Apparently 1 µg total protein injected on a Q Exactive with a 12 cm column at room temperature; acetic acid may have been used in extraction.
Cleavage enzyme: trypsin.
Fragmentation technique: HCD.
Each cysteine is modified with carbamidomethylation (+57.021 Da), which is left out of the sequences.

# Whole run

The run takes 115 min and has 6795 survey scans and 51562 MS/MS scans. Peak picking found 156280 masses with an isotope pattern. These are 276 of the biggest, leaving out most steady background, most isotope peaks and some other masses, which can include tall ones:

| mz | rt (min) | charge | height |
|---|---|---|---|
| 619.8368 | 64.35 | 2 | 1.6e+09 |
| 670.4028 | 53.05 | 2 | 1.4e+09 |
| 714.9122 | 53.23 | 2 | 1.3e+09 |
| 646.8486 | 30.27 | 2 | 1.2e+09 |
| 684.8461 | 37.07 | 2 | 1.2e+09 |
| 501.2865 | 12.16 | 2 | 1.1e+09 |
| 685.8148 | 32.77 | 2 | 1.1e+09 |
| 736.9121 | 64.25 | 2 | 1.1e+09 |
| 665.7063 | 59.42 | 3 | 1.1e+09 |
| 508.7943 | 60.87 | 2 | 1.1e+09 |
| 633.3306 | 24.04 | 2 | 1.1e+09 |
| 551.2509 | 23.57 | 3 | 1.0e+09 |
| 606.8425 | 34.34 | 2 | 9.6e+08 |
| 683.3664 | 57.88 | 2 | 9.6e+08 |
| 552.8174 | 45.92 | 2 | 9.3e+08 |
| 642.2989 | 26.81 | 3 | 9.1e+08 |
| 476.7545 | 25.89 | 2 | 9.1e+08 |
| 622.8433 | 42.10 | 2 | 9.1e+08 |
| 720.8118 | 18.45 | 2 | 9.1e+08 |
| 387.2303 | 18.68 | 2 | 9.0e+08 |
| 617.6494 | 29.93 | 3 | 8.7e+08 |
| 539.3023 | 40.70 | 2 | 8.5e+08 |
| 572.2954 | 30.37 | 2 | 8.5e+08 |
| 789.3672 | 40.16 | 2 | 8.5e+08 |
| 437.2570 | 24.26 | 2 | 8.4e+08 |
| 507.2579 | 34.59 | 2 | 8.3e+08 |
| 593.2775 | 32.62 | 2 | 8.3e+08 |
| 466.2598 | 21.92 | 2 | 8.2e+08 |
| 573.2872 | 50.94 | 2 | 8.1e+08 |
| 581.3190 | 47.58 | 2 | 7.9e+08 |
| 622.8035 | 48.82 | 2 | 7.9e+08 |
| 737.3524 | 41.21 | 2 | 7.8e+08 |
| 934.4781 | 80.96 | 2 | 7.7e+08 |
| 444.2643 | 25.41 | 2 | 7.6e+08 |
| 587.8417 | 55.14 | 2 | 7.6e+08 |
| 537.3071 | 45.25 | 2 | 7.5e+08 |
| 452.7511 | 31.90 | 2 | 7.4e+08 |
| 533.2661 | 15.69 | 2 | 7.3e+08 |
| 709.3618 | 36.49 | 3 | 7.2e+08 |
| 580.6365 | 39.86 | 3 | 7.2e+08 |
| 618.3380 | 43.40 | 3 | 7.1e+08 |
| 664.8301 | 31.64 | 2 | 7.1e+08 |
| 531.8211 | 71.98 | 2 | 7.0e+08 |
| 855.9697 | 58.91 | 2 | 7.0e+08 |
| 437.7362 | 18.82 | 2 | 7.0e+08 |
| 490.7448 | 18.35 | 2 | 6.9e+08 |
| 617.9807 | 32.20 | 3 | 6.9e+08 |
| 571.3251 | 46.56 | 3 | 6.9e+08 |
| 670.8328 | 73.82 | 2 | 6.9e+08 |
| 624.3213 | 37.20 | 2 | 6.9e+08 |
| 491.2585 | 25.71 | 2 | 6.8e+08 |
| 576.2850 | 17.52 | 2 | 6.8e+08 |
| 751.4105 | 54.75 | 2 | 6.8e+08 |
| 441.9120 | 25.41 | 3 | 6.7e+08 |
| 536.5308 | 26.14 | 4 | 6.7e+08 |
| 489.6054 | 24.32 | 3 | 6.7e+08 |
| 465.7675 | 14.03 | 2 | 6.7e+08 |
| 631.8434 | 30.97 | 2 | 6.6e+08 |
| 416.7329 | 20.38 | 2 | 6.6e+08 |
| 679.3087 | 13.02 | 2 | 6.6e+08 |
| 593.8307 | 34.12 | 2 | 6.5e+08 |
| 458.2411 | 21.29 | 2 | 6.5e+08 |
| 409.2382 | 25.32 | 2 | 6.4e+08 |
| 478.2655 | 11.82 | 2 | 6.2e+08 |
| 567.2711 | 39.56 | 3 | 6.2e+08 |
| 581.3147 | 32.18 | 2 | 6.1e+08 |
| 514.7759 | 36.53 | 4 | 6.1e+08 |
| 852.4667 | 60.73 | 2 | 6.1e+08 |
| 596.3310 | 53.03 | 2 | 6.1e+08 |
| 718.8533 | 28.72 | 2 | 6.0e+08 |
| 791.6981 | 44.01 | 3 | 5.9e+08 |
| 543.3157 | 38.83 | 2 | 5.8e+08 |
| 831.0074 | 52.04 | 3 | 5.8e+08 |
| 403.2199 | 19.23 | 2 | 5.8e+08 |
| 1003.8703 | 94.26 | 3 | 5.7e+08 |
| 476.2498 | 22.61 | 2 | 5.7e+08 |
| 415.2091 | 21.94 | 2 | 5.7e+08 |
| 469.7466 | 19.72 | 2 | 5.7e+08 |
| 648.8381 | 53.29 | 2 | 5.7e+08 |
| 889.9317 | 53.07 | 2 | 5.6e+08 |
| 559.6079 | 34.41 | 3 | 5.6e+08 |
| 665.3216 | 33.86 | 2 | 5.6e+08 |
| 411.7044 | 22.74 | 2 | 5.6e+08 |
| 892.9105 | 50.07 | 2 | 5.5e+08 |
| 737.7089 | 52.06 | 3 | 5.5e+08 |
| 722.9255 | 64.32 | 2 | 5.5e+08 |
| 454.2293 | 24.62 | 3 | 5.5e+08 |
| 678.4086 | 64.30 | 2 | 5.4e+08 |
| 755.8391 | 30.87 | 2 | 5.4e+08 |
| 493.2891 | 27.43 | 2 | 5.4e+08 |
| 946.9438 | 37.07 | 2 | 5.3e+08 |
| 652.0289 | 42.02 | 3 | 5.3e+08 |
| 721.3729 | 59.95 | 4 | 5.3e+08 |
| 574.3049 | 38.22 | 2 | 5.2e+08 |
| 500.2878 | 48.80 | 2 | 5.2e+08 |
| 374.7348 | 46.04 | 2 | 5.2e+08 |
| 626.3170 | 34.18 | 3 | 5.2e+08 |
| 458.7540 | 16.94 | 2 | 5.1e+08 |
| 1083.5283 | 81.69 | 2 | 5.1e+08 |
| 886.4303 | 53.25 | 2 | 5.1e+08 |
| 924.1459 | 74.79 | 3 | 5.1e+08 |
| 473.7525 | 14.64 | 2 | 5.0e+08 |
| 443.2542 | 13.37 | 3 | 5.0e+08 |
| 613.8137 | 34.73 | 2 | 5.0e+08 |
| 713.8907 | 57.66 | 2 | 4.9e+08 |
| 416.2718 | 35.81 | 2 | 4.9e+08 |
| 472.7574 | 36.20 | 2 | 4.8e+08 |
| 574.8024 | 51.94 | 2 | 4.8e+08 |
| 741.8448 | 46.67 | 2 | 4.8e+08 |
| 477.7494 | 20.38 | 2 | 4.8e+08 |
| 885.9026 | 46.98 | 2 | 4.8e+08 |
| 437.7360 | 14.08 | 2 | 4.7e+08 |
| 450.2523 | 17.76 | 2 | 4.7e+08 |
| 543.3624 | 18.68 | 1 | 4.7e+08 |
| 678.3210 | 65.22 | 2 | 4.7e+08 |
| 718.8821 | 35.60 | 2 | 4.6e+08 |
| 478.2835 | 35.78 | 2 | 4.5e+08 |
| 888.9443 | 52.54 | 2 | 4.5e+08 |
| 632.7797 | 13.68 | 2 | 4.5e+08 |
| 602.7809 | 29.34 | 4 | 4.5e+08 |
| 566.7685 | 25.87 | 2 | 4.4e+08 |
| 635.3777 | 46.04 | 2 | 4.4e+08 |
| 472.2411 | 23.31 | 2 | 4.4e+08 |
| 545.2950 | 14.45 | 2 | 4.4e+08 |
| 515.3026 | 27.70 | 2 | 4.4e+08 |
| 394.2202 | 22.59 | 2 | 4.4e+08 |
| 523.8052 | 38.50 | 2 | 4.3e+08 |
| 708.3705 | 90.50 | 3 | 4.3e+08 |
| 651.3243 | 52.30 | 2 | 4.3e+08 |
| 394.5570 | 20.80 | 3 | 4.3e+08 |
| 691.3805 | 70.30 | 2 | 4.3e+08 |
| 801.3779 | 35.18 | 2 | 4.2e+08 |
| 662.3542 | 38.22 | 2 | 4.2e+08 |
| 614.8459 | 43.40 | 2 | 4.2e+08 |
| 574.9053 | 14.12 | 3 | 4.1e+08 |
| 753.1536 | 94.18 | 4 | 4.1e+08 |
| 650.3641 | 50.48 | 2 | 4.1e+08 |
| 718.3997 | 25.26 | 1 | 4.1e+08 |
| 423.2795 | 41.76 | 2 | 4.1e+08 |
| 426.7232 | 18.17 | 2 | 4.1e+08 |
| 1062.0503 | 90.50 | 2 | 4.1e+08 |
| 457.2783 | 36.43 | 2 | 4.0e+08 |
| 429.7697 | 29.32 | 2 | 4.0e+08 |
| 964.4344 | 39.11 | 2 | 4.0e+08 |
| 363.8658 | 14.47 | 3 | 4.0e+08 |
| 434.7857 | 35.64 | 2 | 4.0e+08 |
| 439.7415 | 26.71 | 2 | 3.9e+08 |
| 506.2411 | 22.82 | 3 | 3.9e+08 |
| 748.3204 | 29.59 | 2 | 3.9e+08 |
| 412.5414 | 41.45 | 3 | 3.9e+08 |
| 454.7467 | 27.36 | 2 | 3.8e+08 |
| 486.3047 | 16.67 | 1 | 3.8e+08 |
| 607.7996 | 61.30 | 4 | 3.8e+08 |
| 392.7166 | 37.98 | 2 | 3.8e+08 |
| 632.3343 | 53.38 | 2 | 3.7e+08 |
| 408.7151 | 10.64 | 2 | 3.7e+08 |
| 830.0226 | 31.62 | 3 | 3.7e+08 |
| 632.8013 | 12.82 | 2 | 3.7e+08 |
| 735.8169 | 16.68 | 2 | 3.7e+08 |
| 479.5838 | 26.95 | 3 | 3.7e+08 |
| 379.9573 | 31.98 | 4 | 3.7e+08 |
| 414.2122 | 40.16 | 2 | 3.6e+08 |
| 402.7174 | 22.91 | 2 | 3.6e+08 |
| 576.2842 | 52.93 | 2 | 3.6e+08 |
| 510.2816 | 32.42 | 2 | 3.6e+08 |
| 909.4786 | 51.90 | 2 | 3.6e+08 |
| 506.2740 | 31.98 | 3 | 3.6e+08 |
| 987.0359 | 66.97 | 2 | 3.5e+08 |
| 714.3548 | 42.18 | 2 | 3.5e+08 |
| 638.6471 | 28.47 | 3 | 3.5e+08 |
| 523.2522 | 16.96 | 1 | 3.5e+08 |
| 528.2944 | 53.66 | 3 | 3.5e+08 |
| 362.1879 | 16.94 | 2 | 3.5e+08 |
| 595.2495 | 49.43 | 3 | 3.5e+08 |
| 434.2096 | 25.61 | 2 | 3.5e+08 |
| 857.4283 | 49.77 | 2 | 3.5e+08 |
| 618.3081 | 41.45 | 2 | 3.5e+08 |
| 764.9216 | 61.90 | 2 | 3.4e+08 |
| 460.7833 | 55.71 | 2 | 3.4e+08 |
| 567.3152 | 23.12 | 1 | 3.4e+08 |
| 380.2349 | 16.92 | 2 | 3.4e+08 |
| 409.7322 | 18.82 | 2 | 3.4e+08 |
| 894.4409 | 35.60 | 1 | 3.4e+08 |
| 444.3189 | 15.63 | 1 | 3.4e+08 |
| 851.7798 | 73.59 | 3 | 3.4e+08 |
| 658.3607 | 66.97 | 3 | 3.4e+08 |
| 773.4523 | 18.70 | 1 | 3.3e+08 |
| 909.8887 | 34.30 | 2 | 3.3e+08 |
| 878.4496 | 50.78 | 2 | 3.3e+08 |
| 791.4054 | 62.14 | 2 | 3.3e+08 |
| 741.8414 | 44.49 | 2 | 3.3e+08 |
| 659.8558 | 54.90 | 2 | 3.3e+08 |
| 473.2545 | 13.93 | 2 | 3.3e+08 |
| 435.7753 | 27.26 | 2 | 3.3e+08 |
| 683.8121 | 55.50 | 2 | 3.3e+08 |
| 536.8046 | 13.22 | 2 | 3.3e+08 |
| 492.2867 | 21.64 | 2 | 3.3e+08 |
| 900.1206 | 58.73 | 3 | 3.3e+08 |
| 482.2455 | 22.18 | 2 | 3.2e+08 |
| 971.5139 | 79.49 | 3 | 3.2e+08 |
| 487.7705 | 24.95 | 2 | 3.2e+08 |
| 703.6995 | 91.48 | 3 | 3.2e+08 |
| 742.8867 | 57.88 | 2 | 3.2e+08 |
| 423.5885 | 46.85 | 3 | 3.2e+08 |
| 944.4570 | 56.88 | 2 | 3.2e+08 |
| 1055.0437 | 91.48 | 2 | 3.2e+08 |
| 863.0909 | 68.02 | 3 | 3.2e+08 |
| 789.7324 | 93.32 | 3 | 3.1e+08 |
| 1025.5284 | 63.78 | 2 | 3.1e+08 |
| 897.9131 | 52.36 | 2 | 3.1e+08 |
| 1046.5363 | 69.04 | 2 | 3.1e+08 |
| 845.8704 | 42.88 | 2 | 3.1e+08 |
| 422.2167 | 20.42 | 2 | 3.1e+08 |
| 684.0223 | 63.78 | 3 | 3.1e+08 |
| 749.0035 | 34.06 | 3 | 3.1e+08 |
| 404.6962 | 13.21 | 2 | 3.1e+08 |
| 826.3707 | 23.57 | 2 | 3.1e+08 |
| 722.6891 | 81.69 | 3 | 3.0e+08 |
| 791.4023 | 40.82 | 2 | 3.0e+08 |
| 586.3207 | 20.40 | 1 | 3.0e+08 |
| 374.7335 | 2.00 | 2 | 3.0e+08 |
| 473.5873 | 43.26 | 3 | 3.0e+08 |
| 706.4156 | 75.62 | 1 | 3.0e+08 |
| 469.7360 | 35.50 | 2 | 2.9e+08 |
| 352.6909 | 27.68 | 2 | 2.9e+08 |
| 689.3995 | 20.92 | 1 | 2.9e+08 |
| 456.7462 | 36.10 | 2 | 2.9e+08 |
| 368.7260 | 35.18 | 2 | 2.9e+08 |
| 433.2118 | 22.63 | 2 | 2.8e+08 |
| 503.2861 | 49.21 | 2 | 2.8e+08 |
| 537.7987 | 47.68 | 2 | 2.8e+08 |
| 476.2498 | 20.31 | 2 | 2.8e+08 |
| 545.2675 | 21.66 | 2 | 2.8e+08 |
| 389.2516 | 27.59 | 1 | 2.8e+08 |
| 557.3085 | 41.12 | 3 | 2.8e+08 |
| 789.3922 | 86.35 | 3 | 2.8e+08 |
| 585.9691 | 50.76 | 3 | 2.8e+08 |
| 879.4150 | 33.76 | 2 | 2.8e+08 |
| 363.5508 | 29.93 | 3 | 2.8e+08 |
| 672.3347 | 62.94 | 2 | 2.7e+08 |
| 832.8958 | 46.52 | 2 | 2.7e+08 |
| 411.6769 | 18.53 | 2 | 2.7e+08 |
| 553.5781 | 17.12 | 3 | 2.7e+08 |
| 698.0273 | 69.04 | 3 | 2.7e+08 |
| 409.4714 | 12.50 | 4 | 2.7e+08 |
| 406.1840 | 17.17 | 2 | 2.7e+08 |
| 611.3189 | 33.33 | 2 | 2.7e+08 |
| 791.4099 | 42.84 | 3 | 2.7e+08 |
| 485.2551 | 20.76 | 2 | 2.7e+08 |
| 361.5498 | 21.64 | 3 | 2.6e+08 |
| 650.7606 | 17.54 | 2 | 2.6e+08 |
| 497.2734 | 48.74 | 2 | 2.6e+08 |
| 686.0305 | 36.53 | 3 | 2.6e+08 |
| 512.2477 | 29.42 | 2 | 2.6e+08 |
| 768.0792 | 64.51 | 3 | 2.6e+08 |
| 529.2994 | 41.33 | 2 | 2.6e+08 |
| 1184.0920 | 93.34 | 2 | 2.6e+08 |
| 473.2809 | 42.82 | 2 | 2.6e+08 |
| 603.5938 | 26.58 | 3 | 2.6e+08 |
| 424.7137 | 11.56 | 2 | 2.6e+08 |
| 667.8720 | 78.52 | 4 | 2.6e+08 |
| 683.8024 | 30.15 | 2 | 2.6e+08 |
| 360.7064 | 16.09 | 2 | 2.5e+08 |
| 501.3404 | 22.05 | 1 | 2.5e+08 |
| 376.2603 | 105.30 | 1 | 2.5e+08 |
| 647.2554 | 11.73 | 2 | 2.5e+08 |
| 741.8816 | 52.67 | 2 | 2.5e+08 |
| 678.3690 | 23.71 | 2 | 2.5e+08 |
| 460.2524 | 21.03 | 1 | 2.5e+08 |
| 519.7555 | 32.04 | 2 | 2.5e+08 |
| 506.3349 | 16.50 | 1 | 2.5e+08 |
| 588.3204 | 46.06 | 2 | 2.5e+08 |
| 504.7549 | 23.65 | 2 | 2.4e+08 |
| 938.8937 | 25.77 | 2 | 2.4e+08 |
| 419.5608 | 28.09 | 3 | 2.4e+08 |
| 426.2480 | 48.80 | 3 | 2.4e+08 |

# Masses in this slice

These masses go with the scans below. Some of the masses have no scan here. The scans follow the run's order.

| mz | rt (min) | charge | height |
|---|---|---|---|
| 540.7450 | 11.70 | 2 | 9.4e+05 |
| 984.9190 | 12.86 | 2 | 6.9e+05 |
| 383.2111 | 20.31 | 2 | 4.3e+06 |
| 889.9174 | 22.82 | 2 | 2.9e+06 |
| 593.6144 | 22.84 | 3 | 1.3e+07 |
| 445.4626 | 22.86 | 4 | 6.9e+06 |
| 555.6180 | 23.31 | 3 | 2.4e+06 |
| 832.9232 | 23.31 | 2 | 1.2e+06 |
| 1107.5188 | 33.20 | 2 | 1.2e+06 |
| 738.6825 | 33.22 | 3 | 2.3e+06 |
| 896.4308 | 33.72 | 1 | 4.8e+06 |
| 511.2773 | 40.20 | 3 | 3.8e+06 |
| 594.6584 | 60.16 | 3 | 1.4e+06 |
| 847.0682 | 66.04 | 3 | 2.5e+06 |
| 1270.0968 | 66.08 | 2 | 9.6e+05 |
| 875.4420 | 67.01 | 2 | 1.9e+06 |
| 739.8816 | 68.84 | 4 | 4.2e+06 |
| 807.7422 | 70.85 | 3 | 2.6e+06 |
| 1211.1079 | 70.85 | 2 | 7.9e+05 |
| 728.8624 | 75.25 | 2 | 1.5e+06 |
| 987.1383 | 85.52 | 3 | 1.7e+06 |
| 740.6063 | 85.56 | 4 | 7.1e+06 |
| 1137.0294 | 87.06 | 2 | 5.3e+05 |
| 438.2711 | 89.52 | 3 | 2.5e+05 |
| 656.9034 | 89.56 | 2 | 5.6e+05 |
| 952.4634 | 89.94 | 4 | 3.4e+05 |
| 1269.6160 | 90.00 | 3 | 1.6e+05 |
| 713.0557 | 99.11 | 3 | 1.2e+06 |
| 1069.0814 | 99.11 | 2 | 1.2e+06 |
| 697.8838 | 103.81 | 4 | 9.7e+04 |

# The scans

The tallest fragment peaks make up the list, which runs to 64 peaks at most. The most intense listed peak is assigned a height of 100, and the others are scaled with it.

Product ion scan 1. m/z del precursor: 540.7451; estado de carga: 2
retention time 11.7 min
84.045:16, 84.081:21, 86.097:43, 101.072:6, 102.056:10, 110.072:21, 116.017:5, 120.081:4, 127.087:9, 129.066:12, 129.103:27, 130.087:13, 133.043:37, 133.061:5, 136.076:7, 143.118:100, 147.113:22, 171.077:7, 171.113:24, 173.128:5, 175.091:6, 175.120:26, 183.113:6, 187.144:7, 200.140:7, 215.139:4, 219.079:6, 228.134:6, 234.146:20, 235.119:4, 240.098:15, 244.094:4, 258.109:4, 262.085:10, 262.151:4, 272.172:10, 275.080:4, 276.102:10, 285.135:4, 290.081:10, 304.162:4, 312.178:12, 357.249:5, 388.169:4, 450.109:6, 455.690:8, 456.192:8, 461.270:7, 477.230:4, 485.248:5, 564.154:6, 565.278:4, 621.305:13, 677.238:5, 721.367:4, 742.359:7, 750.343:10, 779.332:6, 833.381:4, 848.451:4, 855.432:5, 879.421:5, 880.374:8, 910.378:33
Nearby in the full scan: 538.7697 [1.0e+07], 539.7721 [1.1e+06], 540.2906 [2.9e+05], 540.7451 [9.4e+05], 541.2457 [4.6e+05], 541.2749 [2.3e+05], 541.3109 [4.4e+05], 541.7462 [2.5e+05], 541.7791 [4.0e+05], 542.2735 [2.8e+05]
Assigned peaks:
84.05 → imm. E-H2O
84.08 → imm. K-NH3
86.10 → imm. L/I
102.06 → imm. E
129.10 → y(1)-H2O
130.09 → y(1)-NH3
133.04 → imm. C(cam)
143.12 → a(2)
147.11 → y(1)
171.11 → b(2)
234.15 → y(2)
450.11 → internal CEC
455.69 → y(7)++
456.19 → y(7)++ isotope
461.27 → y(4)
564.15 → internal CECN
621.31 → y(5)
750.34 → y(6)
910.38 → y(7)
Best match: AVCECNLSK
Probability: 99%

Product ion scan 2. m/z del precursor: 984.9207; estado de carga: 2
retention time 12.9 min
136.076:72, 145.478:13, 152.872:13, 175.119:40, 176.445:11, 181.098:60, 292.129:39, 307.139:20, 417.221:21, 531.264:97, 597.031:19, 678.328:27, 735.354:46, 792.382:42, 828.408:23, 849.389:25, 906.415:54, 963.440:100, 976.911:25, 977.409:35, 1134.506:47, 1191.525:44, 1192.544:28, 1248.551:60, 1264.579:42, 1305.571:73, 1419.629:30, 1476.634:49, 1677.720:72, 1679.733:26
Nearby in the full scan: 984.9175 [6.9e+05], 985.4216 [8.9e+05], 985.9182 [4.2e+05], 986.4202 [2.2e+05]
Assigned peaks:
136.08 → imm. Y
175.12 → y(1)
292.13 → b(2)
417.22 → y(4)
531.26 → y(6)
678.33 → y(7)
735.35 → y(8)
792.38 → y(9)
849.39 → y(10)
906.42 → y(11)
963.44 → y(12)
1134.51 → y(14)
1191.53 → y(15)
1248.55 → y(16)
1305.57 → y(17)
1476.63 → y(19)
1677.72 → y(22)
Best match: YQGGSGNGGGGNGGGGGFGGGGQR
Probability: 99%

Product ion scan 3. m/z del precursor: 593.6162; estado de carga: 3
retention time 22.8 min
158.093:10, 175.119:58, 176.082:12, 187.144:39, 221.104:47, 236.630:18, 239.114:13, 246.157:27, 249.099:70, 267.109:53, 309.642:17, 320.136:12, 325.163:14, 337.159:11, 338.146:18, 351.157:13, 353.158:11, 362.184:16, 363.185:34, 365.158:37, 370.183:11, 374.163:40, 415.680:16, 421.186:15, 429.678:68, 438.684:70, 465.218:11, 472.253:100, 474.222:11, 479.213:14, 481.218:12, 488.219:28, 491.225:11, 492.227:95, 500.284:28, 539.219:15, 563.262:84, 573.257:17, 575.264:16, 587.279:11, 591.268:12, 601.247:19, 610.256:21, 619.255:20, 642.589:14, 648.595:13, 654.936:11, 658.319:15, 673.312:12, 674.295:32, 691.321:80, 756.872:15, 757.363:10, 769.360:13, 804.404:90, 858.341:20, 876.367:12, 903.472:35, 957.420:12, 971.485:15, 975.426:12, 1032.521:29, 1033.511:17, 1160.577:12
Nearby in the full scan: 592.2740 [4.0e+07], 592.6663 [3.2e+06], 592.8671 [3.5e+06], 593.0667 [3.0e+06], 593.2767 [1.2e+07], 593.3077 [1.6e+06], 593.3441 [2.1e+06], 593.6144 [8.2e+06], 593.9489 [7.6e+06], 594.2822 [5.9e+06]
Assigned peaks:
158.09 → y(1)-NH3
175.12 → y(1)
239.11 → a(2)
249.10 → b(2)-H2O
267.11 → b(2)
320.14 → b(3)-H2O
337.16 → y(6)-H2O++
338.15 → b(3)
353.16 → internal HASG
365.16 → b(7)-H2O++
374.16 → b(7)++
421.19 → y(3)
429.68 → b(8)-H2O++
438.68 → b(8)++
479.21 → b(9)-H2O++
488.22 → b(9)++
492.23 → y(4)
563.26 → y(5)
591.27 → a(6)
601.25 → b(6)-H2O
619.26 → b(6)
673.31 → y(6)-H2O
674.30 → y(6)-NH3
691.32 → y(6)
756.87 → y(14)++
804.40 → y(7)
876.37 → b(8)
903.47 → y(8)
957.42 → b(9)-H2O
975.43 → b(9)
1032.52 → y(9)
1160.58 → y(10)
Best match: EHASGHQEVLQAAMDR
Probability: 99%

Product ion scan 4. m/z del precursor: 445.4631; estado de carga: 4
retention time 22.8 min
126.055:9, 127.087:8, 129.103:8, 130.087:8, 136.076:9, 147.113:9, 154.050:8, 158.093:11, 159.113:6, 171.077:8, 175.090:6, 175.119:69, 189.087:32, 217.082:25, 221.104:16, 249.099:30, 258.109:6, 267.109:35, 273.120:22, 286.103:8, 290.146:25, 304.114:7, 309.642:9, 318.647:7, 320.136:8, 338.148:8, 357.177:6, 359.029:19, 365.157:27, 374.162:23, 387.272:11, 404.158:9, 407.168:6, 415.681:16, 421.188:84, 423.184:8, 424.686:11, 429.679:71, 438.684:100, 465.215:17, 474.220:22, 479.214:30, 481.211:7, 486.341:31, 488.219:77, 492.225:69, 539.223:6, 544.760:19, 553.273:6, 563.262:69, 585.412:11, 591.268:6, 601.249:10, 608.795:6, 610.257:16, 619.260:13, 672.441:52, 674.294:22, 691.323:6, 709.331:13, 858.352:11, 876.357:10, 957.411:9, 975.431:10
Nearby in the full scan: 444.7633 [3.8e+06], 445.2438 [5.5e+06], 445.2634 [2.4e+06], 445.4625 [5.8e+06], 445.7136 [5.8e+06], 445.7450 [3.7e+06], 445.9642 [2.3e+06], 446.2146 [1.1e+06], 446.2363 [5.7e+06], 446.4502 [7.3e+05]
The same neutral mass as scan 3, in a different charge state and at about the same time. Shared peaks include scan 3's b(8)++, b(9), b(9)++, y(1), y(3), y(4), y(5) and y(6).
Assigned peaks:
158.09 → y(1)-NH3
175.12 → y(1)
249.10 → b(2)-H2O
258.11 → internal QE
267.11 → b(2)
273.12 → y(2)-NH3
290.15 → y(2)
320.14 → b(3)-H2O
338.15 → b(3)
357.18 → internal QEV
365.16 → b(7)-H2O++
374.16 → b(7)++
404.16 → y(3)-NH3
407.17 → b(4)-H2O
421.19 → y(3)
429.68 → b(8)-H2O++
438.68 → b(8)++
479.21 → b(9)-H2O++
488.22 → b(9)++
492.23 → y(4)
544.76 → b(10)++
563.26 → y(5)
591.27 → a(6)
601.25 → b(6)-H2O
608.80 → b(11)++
619.26 → b(6)
674.29 → y(6)-NH3
691.32 → y(6)
858.35 → b(8)-H2O
876.36 → b(8)
957.41 → b(9)-H2O
975.43 → b(9)
Best match: EHASGHQEVLQAAMDR
Probability: 99%

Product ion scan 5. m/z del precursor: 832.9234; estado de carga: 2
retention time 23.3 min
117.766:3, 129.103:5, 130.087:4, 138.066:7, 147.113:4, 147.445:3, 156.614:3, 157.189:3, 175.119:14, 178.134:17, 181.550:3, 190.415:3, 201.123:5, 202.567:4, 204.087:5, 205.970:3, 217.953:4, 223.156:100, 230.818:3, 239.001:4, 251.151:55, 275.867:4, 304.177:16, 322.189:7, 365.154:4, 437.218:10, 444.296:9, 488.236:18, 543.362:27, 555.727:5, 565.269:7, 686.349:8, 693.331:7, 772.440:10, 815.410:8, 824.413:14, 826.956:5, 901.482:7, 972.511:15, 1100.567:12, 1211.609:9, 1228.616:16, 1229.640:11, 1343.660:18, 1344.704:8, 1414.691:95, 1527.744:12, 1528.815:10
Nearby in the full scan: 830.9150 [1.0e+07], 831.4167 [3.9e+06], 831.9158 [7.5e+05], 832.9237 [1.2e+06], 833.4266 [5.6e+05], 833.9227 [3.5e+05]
Assigned peaks:
175.12 → y(1)
223.16 → a(2)
251.15 → b(2)
304.18 → b(3)-H2O
322.19 → b(3)
437.22 → b(4)
444.30 → y(4)
543.36 → y(5)
565.27 → b(5)
693.33 → b(6)
772.44 → y(7)
824.41 → parent-NH3++
901.48 → y(8)
972.51 → y(9)
1100.57 → y(10)
1211.61 → y(11)-NH3
1228.62 → y(11)
1343.66 → y(12)
1414.69 → y(13)
Best match: HIADQQAENDVAVVR
Probability: 99%

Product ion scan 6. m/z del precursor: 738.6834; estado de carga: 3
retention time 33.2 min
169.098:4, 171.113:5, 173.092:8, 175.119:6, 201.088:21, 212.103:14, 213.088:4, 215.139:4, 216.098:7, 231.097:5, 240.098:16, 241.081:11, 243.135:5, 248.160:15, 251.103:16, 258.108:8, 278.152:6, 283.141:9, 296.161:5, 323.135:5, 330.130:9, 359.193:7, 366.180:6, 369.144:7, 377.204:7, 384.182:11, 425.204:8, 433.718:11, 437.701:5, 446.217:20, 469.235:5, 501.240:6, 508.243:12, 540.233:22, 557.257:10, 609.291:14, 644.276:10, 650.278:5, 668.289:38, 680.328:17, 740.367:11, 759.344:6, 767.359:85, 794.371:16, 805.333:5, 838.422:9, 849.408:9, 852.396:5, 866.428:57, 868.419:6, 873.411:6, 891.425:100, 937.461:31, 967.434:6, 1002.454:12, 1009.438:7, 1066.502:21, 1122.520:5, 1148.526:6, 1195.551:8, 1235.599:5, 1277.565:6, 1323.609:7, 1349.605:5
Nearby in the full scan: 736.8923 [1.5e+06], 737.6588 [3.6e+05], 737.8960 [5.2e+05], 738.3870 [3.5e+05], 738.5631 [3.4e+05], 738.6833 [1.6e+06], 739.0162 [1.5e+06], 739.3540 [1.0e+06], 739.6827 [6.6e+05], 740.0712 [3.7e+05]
Assigned peaks:
171.11 → internal VA
173.09 → internal AT
201.09 → internal AE
212.10 → internal PN
213.09 → internal TE-H2O
231.10 → internal TE
240.10 → internal EQ-H2O
248.16 → y(2)
258.11 → internal EQ
278.15 → b(3)-H2O
283.14 → internal PNA
296.16 → b(3)
330.13 → internal AEE
359.19 → y(3)-H2O
377.20 → y(3)
425.20 → b(4)
437.70 → y(8)-NH3++
446.22 → y(8)++
501.24 → y(9)-H2O++
508.24 → y(4)
540.23 → b(5)
609.29 → y(5)
644.28 → internal PNATME
650.28 → b(6)-H2O
668.29 → b(6)
680.33 → y(6)
767.36 → b(7)
794.37 → y(7)
866.43 → b(8)
873.41 → y(8)-H2O
891.43 → y(8)
937.46 → b(9)
1002.45 → y(9)-NH3
1066.50 → b(10)
1148.53 → y(10)
1195.55 → b(11)
1277.57 → y(11)
1323.61 → b(12)
Best match: PPTEDQVVAEEQPNATMETK
Probability: 99%

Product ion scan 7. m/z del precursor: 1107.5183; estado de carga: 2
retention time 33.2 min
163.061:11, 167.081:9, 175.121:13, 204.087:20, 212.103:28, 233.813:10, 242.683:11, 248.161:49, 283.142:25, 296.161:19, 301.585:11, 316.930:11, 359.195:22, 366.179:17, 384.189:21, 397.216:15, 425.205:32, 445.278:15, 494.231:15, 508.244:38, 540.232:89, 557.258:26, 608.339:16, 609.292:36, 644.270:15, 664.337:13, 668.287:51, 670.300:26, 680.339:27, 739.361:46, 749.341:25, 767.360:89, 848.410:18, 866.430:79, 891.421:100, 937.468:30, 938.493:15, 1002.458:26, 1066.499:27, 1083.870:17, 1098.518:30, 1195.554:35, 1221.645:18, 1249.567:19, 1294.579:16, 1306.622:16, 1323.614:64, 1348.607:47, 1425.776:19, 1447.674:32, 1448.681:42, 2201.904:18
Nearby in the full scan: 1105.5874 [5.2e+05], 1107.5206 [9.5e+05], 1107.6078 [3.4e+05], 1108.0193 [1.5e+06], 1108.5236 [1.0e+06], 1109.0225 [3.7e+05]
Same neutral mass as scan 6, in a different charge state and at about the same time. Shared peaks include scan 6's b(10), b(11), b(12), y(2), y(4), y(5), y(6) and y(8).
Assigned peaks:
212.10 → internal PN
248.16 → y(2)
283.14 → internal PNA
296.16 → b(3)
359.20 → y(3)-H2O
384.19 → internal PNAT
425.21 → b(4)
508.24 → y(4)
540.23 → b(5)
609.29 → y(5)
644.27 → internal PNATME
668.29 → b(6)
680.34 → y(6)
739.36 → a(7)
749.34 → b(7)-H2O
767.36 → b(7)
848.41 → b(8)-H2O
866.43 → b(8)
891.42 → y(8)
937.47 → b(9)
1002.46 → y(9)-NH3
1066.50 → b(10)
1098.52 → parent-H2O++
1195.55 → b(11)
1323.61 → b(12)
1348.61 → y(12)
1447.67 → y(13)
1448.68 → y(13) isotope
Best match: PPTEDQVVAEEQPNATMETK
Probability: 99%

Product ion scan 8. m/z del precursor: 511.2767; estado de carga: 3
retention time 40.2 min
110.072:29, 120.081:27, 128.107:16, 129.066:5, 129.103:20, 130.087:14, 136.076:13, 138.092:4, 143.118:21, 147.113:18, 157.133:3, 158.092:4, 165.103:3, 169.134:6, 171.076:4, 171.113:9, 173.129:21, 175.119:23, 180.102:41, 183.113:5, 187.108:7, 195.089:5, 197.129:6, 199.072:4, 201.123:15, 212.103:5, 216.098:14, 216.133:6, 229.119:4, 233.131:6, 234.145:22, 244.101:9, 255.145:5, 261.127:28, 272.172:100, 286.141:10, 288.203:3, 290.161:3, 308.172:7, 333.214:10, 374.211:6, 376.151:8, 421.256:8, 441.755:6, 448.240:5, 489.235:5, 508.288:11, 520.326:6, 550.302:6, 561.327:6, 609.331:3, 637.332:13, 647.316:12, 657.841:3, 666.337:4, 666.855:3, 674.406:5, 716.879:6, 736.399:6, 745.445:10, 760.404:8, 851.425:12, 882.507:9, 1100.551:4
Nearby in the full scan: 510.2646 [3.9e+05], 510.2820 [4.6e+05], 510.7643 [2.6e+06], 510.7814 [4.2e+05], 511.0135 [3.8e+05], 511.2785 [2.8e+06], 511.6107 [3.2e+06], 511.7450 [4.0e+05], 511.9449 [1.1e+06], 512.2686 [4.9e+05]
Assigned peaks:
110.07 → imm. H
120.08 → imm. F
129.10 → y(1)-H2O
130.09 → y(1)-NH3
147.11 → y(1)
173.13 → a(2)
183.11 → b(2)-H2O
201.12 → b(2)
216.13 → y(2)-H2O
234.15 → y(2)
333.21 → y(3)
441.76 → y(8)++
448.24 → y(4)
561.33 → y(5)
609.33 → y(11)++
657.84 → y(12)-NH3++
674.41 → y(6)
716.88 → y(13)++
745.45 → y(7)
882.51 → y(8)
Best match: VTNTSFHAILDVSK
Probability: 99%

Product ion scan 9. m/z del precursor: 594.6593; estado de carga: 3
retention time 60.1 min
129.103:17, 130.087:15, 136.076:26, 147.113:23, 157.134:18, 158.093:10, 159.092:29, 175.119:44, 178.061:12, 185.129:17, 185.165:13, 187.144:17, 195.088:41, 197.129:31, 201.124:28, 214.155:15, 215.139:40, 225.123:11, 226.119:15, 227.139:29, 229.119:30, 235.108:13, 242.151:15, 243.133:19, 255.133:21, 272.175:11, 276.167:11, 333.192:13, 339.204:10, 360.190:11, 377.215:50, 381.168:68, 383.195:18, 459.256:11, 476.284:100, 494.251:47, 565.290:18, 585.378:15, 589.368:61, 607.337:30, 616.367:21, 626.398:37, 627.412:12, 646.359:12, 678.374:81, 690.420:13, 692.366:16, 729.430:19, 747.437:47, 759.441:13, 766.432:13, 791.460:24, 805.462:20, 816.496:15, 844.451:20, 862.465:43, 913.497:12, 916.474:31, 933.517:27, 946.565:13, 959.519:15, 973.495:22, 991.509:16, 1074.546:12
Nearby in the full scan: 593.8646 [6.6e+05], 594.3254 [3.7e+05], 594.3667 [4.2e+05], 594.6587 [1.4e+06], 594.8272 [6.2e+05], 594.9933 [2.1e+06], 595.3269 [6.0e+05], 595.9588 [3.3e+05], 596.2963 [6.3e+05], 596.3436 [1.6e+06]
Assigned peaks:
157.13 → internal IA-CO
158.09 → y(1)-NH3
159.09 → imm. W
175.12 → y(1)
185.13 → internal IA
187.14 → internal TL-CO
195.09 → b(2)
197.13 → internal TL-H2O
201.12 → internal VT
215.14 → internal TL
225.12 → internal LE-H2O
243.13 → internal LE
276.17 → y(2)
360.19 → y(3)-NH3
377.22 → y(3)
381.17 → b(3)
459.26 → y(4)-NH3
476.28 → y(4)
494.25 → b(4)
589.37 → y(5)
607.34 → b(5)
678.37 → b(6)
690.42 → y(6)
729.43 → y(7)-H2O
747.44 → y(7)
791.46 → b(7)
844.45 → y(8)-H2O
862.47 → y(8)
973.50 → y(9)-H2O
991.51 → y(9)
1074.55 → b(10)-H2O
Best match: GHWIIALEDGTLVTTR
Probability: 99%

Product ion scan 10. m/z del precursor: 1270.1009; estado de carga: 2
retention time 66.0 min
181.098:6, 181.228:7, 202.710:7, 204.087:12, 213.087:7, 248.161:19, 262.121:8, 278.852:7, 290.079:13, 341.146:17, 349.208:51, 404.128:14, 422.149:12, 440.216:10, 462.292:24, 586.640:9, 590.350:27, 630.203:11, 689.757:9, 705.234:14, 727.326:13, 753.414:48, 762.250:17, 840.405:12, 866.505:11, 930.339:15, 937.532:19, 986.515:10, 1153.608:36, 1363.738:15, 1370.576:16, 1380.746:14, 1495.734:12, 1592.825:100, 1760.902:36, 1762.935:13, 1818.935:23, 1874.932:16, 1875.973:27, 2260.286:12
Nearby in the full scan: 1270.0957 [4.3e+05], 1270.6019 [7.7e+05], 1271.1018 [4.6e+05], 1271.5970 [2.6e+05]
Assigned peaks:
213.09 → internal PD
248.16 → y(2)
262.12 → b(2)
290.08 → internal CE
341.15 → internal PDQ
349.21 → y(3)
422.15 → b(3)
440.22 → internal PDQV
462.29 → y(4)
590.35 → y(5)
705.23 → b(6)-NH3
753.41 → y(6)
762.25 → b(7)-NH3
866.51 → y(7)
930.34 → b(9)-NH3
937.53 → y(8)
1153.61 → y(10)
1380.75 → y(12)
1592.83 → y(14)
1760.90 → y(16)
1874.93 → y(18)
Best match: FNCENGGPAPDQVTDAIYQITTK
Probability: 99%

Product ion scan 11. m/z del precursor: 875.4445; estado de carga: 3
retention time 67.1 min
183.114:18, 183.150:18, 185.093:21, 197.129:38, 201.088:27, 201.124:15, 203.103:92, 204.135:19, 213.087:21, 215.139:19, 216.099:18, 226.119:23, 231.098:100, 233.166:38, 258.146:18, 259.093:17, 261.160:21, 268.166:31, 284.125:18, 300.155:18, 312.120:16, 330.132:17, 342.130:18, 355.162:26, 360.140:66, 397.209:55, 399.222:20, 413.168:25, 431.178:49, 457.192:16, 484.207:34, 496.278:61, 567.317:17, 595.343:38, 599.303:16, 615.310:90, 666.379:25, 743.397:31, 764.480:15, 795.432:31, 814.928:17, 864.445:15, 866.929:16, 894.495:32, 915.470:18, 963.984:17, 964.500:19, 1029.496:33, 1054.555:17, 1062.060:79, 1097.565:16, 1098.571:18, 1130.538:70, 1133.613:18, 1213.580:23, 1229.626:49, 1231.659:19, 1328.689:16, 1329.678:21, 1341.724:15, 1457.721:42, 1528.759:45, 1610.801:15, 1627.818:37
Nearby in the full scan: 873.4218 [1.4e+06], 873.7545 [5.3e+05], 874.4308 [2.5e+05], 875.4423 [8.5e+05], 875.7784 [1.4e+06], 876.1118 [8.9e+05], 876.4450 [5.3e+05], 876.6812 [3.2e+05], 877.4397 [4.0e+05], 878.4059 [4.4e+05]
Assigned peaks:
183.11 → internal VT-H2O
197.13 → internal PV
201.09 → internal EA
201.12 → internal VT
203.10 → a(2)
204.14 → y(2)
213.09 → b(2)-H2O
216.10 → internal TN
231.10 → b(2)
259.09 → internal EE
268.17 → internal APV
300.16 → internal VAE
312.12 → internal EEA-H2O
330.13 → internal EEA
342.13 → b(3)-H2O
360.14 → b(3)
397.21 → internal PVAE
399.22 → internal VAEV
413.17 → b(4)-H2O
431.18 → b(4)
484.21 → b(5)-H2O
496.28 → internal PVAEV
595.34 → internal PVAEVV
615.31 → y(6)
743.40 → y(7)
915.47 → y(9)
963.98 → y(19)++
1029.50 → y(10)
1062.06 → y(21)++
1097.57 → y(22)++
1130.54 → y(11)
1229.63 → y(12)
1328.69 → y(13)
1457.72 → y(14)
1528.76 → y(15)
1610.80 → y(16)-NH3
1627.82 → y(16)
Best match: TEEAAPVAEVVAEVVTNGDKPAENGK
Probability: 99%

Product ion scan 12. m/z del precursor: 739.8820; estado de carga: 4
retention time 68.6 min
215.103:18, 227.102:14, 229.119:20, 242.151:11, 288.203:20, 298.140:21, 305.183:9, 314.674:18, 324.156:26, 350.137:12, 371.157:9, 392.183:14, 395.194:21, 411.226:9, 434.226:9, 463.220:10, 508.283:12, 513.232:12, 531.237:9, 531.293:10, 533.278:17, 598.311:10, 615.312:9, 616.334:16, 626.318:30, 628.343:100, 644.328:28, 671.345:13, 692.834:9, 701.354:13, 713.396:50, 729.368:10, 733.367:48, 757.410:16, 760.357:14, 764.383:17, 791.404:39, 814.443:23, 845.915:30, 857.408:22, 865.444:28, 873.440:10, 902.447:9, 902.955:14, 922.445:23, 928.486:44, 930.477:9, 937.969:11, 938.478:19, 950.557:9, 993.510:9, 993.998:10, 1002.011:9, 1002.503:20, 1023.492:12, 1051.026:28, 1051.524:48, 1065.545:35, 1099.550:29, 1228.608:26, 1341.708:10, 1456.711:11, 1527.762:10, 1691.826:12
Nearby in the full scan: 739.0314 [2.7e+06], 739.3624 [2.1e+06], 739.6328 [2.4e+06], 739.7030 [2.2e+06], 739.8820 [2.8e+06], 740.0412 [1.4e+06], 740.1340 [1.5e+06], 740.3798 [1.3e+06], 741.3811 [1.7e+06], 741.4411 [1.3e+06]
Assigned peaks:
227.10 → internal PE
229.12 → internal DI
288.20 → y(2)
298.14 → internal PEA
324.16 → internal PPE
350.14 → internal YAD
392.18 → internal DIY
395.19 → internal PPEA
411.23 → internal PEAL
463.22 → internal LYAD
533.28 → y(9)++
616.33 → y(5)
626.32 → b(7)-H2O
644.33 → b(7)
671.35 → y(11)++
713.40 → y(6)
733.37 → y(19)+++
757.41 → b(8)
764.38 → y(13)++
814.44 → y(7)
845.92 → y(14)++
902.45 → y(15)++
902.96 → y(15)++ isotope
928.49 → y(8)
937.97 → y(16)++
938.48 → y(16)++ isotope
1002.50 → y(17)++
1051.03 → y(18)++
1051.52 → y(18)++ isotope
1065.55 → y(9)
1099.55 → y(19)++
1228.61 → y(10)
1341.71 → y(11)
1456.71 → y(12)
1527.76 → y(13)
Best match: IATSDGVLPPEALYADIYHNTPAQEIR as its M+2 isotope
Probability: 99%

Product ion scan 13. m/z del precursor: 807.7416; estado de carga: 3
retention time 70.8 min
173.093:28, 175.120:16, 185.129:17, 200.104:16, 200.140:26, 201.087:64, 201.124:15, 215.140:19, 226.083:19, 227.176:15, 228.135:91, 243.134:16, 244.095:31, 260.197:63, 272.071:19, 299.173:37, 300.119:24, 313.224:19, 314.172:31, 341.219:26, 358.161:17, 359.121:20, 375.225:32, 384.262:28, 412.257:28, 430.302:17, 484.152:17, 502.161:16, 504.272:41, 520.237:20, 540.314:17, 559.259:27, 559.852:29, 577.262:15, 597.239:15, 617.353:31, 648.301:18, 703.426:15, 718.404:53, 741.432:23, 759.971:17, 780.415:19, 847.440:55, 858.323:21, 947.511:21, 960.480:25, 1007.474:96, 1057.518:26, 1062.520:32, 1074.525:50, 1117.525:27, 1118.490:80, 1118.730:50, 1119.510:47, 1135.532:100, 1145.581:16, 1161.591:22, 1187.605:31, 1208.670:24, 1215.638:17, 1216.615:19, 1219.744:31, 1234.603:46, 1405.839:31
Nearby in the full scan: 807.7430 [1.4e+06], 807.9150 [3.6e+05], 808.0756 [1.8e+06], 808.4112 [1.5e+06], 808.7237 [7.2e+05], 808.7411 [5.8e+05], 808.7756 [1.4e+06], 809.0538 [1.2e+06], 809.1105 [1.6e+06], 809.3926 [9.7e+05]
Assigned peaks:
185.13 → internal LA
200.10 → internal AQ
200.14 → a(3)
215.14 → internal TL
227.18 → internal LL
228.14 → b(3)
243.13 → internal LE
260.20 → y(2)
299.17 → internal ANL
313.22 → a(4)
341.22 → b(4)
358.16 → internal LED
375.23 → y(3)
384.26 → a(5)
412.26 → b(5)
504.27 → y(4)
540.31 → b(6)
559.26 → y(9)-H2O++
617.35 → y(5)
718.40 → y(6)
847.44 → y(7)
960.48 → b(10)
1007.47 → y(8)
1074.53 → b(11)
1117.53 → y(9)-H2O
1135.53 → y(9)
1145.58 → y(20)-NH3++
1187.61 → b(12)
1234.60 → y(10)
Best match: GGLLAQADYANLVQCETLEDLK
Probability: 99%

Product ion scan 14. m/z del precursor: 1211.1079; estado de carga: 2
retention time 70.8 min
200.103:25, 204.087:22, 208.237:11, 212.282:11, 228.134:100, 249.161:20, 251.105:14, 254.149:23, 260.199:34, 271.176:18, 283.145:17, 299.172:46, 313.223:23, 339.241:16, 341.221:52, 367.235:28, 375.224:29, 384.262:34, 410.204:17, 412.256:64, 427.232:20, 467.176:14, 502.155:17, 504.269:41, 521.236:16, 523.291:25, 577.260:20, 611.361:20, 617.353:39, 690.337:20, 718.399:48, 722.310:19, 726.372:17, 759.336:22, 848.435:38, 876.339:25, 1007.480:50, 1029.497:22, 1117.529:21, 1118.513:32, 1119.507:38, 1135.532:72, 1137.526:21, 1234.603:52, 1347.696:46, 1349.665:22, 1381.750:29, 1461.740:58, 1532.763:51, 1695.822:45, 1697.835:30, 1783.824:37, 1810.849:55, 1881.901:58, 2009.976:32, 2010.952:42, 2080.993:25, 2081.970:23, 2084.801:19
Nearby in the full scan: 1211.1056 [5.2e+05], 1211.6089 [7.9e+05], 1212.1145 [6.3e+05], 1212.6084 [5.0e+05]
The same neutral mass as scan 13, in a different charge state and at about the same time. Shared peaks include scan 13's y(2), y(3), y(4), y(5), y(6), y(8), y(9) and y(10).
Assigned peaks:
200.10 → internal AQ
228.13 → b(3)
260.20 → y(2)
299.17 → internal ANL
313.22 → a(4)
341.22 → b(4)
375.22 → y(3)
384.26 → a(5)
412.26 → b(5)
504.27 → y(4)
523.29 → b(6)-NH3
611.36 → b(7)
617.35 → y(5)
718.40 → y(6)
726.37 → b(8)
1007.48 → y(8)
1117.53 → y(9)-H2O
1118.51 → y(9)-NH3
1119.51 → y(9)-NH3 isotope
1135.53 → y(9)
1234.60 → y(10)
1347.70 → y(11)
1461.74 → y(12)
1532.76 → y(13)
1695.82 → y(14)
1810.85 → y(15)
1881.90 → y(16)
2009.98 → y(17)
2080.99 → y(18)
Best match: GGLLAQADYANLVQCETLEDLK
Probability: 99%

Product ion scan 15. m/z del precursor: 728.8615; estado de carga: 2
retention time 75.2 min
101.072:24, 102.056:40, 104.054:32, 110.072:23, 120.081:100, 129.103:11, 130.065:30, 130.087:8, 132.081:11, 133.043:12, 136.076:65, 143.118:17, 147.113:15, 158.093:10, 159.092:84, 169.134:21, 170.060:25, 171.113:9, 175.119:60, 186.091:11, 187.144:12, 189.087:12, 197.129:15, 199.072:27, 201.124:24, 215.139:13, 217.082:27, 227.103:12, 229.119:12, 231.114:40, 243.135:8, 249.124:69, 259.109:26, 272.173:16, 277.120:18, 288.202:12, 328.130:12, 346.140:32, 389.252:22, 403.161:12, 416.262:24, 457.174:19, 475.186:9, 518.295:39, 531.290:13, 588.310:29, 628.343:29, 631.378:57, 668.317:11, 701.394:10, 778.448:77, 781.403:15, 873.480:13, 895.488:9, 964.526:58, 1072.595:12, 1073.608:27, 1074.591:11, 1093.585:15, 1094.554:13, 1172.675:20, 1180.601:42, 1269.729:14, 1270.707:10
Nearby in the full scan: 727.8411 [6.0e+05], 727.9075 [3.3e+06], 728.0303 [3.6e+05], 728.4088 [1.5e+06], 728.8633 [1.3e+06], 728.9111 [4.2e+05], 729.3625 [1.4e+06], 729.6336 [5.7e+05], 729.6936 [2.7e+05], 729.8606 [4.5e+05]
Assigned peaks:
102.06 → a(1)
120.08 → imm. F
158.09 → y(1)-NH3
159.09 → imm. W
175.12 → y(1)
187.14 → internal TL-CO
189.09 → internal SE-CO
197.13 → internal TL-H2O
199.07 → internal SE-H2O
215.14 → internal TL
217.08 → internal SE
243.14 → internal IE
249.12 → a(2)
259.11 → b(2)-H2O
277.12 → b(2)
288.20 → y(2)
346.14 → b(3)-H2O
389.25 → y(3)
403.16 → internal SEW
475.19 → b(4)-H2O
518.30 → y(4)
631.38 → y(5)
778.45 → y(6)
964.53 → y(7)
1180.60 → y(9)
Best match: EFSEWFIETLR
Probability: 99%

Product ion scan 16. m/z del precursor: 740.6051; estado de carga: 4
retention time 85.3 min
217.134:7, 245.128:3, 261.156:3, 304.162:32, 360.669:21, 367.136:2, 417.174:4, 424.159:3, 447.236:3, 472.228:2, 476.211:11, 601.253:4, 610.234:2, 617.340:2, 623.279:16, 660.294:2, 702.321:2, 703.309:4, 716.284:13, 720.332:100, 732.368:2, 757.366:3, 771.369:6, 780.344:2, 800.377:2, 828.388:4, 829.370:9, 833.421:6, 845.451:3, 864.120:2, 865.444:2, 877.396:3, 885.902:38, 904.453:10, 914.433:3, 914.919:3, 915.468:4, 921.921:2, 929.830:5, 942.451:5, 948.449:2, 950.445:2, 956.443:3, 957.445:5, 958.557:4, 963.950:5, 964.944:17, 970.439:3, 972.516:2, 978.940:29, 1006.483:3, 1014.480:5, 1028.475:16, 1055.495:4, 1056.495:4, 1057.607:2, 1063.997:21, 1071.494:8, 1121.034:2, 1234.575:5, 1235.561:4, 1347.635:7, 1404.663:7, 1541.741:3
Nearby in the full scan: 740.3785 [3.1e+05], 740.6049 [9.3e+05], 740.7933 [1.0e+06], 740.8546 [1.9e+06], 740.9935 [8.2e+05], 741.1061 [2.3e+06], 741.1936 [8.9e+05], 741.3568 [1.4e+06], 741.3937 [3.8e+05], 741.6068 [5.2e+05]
Assigned peaks:
217.13 → internal PF-CO
245.13 → internal PF
304.16 → y(2)
360.67 → y(6)++
367.14 → internal HGGD
476.21 → y(4)
601.25 → b(5)
623.28 → y(5)
702.32 → y(6)-H2O
703.31 → y(6)-NH3
716.28 → b(6)
720.33 → y(6)
771.37 → b(13)++
828.39 → b(15)++
829.37 → b(7)
833.42 → y(7)
877.40 → b(16)-NH3++
885.90 → b(16)++
904.45 → y(8)
942.45 → b(8)
978.94 → b(17)++
1028.48 → b(18)++
1064.00 → b(19)++
1071.49 → b(9)
1347.64 → b(11)
1404.66 → b(12)
Best match: DREAEDLLEYLGHGGDWVAIPFGDER
Probability: 99%

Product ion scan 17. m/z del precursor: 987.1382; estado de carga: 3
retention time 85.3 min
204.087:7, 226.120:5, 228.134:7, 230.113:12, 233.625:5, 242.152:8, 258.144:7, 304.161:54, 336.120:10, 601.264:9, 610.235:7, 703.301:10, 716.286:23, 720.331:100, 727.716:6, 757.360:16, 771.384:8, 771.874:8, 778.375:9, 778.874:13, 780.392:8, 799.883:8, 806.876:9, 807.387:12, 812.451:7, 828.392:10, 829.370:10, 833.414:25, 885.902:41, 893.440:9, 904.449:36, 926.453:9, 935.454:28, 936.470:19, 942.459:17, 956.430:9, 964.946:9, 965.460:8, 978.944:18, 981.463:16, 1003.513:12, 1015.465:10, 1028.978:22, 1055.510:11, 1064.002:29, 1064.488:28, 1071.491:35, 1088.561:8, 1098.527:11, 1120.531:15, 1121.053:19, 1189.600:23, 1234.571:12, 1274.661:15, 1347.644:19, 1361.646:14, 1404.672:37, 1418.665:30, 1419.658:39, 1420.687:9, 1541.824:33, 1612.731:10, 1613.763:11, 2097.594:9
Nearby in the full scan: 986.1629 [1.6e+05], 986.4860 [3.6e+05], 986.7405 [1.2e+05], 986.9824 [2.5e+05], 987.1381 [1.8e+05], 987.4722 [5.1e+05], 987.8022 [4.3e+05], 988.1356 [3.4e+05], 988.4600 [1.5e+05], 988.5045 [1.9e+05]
Same neutral mass as scan 16, at another charge and at about the same time. The peaks in common include that scan's b(15)++, b(16)++, b(17)++, b(19)++, y(2), y(6), y(7) and y(8).
Assigned peaks:
304.16 → y(2)
601.26 → b(5)
703.30 → y(6)-NH3
716.29 → b(6)
720.33 → y(6)
778.38 → y(14)++
778.87 → y(14)++ isotope
799.88 → b(14)++
806.88 → y(15)++
828.39 → b(15)++
829.37 → b(7)
833.41 → y(7)
885.90 → b(16)++
904.45 → y(8)
942.46 → b(8)
978.94 → b(17)++
981.46 → parent-NH3+++
1003.51 → y(9)
1064.00 → b(19)++
1071.49 → b(9)
1120.53 → b(20)++
1189.60 → y(10)
1234.57 → b(10)
1347.64 → b(11)
1361.65 → y(12)
1404.67 → b(12)
1418.67 → y(13)
1419.66 → y(13) isotope
1612.73 → y(15)
Best match: DREAEDLLEYLGHGGDWVAIPFGDER
Probability: 99%

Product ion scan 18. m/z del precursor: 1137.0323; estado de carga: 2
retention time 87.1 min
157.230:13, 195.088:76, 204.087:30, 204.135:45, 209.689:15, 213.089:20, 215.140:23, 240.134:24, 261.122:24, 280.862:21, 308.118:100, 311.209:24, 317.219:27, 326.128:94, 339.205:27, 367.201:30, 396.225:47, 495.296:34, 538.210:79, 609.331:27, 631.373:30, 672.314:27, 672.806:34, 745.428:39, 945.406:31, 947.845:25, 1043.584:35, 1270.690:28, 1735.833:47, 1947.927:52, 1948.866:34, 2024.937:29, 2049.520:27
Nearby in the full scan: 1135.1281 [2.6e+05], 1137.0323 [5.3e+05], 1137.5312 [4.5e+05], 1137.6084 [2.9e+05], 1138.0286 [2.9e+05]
Assigned peaks:
195.09 → b(2)
204.14 → y(2)
213.09 → internal PD
215.14 → internal LT
261.12 → internal PY
308.12 → b(3)-H2O
326.13 → b(3)
367.20 → y(3)
538.21 → b(5)
609.33 → y(5)
945.41 → b(8)
1735.83 → y(15)
1947.93 → y(17)
Best match: HGMPDPYFMALTMATELYGK
Probability: 90%

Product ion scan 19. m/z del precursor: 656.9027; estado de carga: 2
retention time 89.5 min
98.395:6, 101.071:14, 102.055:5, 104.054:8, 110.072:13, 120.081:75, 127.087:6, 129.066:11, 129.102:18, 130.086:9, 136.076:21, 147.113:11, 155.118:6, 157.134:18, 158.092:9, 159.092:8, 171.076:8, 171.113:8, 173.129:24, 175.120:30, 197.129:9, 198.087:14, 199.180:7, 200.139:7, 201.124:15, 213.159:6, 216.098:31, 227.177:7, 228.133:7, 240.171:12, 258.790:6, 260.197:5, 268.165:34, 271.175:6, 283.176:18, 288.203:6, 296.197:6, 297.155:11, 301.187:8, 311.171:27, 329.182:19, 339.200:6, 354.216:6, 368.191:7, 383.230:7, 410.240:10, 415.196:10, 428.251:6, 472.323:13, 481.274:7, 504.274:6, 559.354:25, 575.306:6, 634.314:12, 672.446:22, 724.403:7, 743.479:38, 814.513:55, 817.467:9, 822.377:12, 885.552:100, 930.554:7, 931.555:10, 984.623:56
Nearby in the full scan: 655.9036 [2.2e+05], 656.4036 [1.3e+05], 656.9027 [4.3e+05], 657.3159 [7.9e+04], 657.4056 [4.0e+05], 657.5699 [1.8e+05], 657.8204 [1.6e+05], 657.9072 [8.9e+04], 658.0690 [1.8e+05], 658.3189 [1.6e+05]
Assigned peaks:
101.07 → a(2)
129.07 → b(2)
158.09 → y(1)-NH3
171.11 → internal VA
173.13 → internal SI-CO
175.12 → y(1)
198.09 → b(3)-H2O
199.18 → internal LL-CO
201.12 → internal SI
213.16 → internal IV
216.10 → b(3)
227.18 → internal LL
271.18 → y(2)-NH3
288.20 → y(2)
301.19 → a(4)
311.17 → b(4)-H2O
329.18 → b(4)
410.24 → b(5)-H2O
428.25 → b(5)
472.32 → y(4)
481.27 → b(6)-H2O
559.35 → y(5)
672.45 → y(6)
743.48 → y(7)
814.51 → y(8)
885.55 → y(9)
984.62 → y(10)
Best match: GASIVAAAISALLR
Probability: 99%

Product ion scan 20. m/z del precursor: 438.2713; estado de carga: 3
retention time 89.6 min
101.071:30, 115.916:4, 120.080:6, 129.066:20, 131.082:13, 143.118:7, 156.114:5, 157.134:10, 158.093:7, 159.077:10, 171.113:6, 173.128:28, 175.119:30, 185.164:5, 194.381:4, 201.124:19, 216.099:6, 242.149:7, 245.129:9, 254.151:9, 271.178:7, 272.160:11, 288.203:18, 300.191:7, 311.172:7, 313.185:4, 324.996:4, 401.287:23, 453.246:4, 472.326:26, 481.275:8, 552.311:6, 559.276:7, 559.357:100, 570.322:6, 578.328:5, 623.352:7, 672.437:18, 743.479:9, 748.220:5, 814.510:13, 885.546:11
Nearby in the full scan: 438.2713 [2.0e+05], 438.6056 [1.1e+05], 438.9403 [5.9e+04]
The same neutral mass as scan 19, in a different charge state and at about the same time. Shared peaks include scan 19's y(1), y(2), y(4), y(5), y(6), y(7), y(8) and y(9).
Assigned peaks:
101.07 → a(2)
129.07 → b(2)
131.08 → internal AS-CO
143.12 → internal VA-CO
158.09 → y(1)-NH3
159.08 → internal AS
171.11 → internal VA
173.13 → internal SI-CO
175.12 → y(1)
201.12 → internal SI
216.10 → b(3)
242.15 → internal VAA
254.15 → internal ASI-H2O
271.18 → y(2)-NH3
272.16 → internal ASI
288.20 → y(2)
300.19 → internal SIV
311.17 → b(4)-H2O
313.19 → internal VAAA
401.29 → y(3)
472.33 → y(4)
481.28 → b(6)-H2O
552.31 → b(7)-H2O
559.36 → y(5)
570.32 → b(7)
623.35 → b(8)-H2O
672.44 → y(6)
743.48 → y(7)
814.51 → y(8)
885.55 → y(9)
Best match: GASIVAAAISALLR
Probability: 99%

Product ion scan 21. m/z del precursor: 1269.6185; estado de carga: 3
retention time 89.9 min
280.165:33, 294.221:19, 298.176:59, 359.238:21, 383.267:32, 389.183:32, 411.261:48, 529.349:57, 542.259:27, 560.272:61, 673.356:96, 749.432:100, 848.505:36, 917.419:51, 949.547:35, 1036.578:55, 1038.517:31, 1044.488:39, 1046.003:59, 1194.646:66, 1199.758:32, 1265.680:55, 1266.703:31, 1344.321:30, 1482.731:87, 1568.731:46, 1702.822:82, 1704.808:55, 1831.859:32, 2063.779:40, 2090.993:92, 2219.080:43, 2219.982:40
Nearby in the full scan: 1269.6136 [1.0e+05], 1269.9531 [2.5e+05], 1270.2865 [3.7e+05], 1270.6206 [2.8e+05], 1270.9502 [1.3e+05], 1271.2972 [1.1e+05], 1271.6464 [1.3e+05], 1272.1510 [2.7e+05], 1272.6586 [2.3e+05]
Assigned peaks:
280.17 → internal PSL-H2O
298.18 → internal PSL
359.24 → y(3)
389.18 → internal PYQ
411.26 → internal PSLI
529.35 → y(5)
542.26 → b(5)-H2O
560.27 → b(5)
673.36 → b(6)
749.43 → y(7)
848.51 → y(8)
949.55 → y(9)
1036.58 → y(10)
1046.00 → y(20)++
1194.65 → y(12)
1265.68 → y(13)
1482.73 → y(15)
1702.82 → y(17)
2090.99 → y(20)
2219.08 → y(22)
Best match: FDPSLIPEMGSMGLLGAPYQGYGCAGTSTVGYGLIAR
Probability: 90%

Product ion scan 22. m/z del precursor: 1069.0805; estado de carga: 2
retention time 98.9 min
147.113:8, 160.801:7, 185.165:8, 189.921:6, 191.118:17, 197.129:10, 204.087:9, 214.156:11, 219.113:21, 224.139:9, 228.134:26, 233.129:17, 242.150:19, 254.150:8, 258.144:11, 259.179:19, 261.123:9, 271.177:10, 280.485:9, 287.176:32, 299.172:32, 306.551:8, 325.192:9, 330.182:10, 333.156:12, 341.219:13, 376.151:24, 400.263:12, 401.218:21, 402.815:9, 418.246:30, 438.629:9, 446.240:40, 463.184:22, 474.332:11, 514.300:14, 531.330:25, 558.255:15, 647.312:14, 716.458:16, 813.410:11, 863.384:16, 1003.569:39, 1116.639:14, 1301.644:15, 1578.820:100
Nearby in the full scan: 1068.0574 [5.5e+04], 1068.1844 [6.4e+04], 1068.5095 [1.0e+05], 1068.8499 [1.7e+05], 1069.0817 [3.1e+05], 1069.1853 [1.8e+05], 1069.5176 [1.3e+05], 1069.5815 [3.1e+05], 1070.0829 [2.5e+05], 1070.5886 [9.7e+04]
Assigned peaks:
147.11 → y(1)
191.12 → a(2)
219.11 → b(2)
228.13 → internal IGG
341.22 → internal IGGL
376.15 → internal PYD
418.25 → a(5)
446.24 → b(5)
463.18 → internal PYDS
474.33 → y(4)
716.46 → y(6)
1003.57 → y(9)
1116.64 → y(10)
1578.82 → y(14)
Best match: AFIGGLPYDSIATDIETILK
Probability: 90%

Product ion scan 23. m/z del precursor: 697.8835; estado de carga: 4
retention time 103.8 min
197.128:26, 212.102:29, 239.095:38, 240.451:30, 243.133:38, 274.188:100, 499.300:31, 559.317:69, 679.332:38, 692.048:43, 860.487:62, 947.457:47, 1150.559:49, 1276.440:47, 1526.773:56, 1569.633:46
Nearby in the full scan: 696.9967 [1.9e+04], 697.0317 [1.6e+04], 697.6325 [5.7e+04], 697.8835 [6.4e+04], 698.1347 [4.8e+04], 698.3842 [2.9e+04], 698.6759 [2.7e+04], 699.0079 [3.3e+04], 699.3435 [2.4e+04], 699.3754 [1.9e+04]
Assigned peaks:
274.19 → y(2)
559.32 → b(5)
860.49 → y(8)
947.46 → b(9)
Best match: KSELTSTEAIELAIEALQTSLGIDVR as its M+1 isotope
Probability: 60%
Other candidates: something unlisted 40%

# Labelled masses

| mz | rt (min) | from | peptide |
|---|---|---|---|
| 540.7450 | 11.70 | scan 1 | AVCECNLSK |
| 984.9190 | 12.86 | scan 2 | YQGGSGNGGGGNGGGGGFGGGGQR |
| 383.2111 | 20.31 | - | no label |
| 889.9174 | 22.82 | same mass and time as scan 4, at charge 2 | EHASGHQEVLQAAMDR |
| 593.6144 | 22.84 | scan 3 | EHASGHQEVLQAAMDR |
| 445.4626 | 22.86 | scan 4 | EHASGHQEVLQAAMDR |
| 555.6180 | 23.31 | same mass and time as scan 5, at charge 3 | HIADQQAENDVAVVR |
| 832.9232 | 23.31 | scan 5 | HIADQQAENDVAVVR |
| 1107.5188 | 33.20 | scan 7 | PPTEDQVVAEEQPNATMETK |
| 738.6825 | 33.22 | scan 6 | PPTEDQVVAEEQPNATMETK |
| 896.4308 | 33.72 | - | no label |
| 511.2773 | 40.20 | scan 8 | VTNTSFHAILDVSK |
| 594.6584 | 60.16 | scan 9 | GHWIIALEDGTLVTTR |
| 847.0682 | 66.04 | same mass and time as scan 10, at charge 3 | FNCENGGPAPDQVTDAIYQITTK |
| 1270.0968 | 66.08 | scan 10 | FNCENGGPAPDQVTDAIYQITTK |
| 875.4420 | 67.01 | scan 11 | TEEAAPVAEVVAEVVTNGDKPAENGK |
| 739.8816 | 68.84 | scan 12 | IATSDGVLPPEALYADIYHNTPAQEIR as its M+2 isotope |
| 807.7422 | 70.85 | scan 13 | GGLLAQADYANLVQCETLEDLK |
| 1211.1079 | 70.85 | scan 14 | GGLLAQADYANLVQCETLEDLK |
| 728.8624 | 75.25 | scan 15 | EFSEWFIETLR |
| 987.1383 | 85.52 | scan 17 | DREAEDLLEYLGHGGDWVAIPFGDER |
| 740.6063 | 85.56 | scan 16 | DREAEDLLEYLGHGGDWVAIPFGDER |
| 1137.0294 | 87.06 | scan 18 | HGMPDPYFMALTMATELYGK |
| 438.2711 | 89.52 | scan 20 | GASIVAAAISALLR |
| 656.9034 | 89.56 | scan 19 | GASIVAAAISALLR |
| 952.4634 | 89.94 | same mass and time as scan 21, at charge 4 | FDPSLIPEMGSMGLLGAPYQGYGCAGTSTVGYGLIAR |
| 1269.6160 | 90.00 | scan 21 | FDPSLIPEMGSMGLLGAPYQGYGCAGTSTVGYGLIAR |
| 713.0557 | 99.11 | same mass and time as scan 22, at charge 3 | AFIGGLPYDSIATDIETILK |
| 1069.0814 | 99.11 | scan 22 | AFIGGLPYDSIATDIETILK |
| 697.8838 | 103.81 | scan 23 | KSELTSTEAIELAIEALQTSLGIDVR as its M+1 isotope (uncertain) |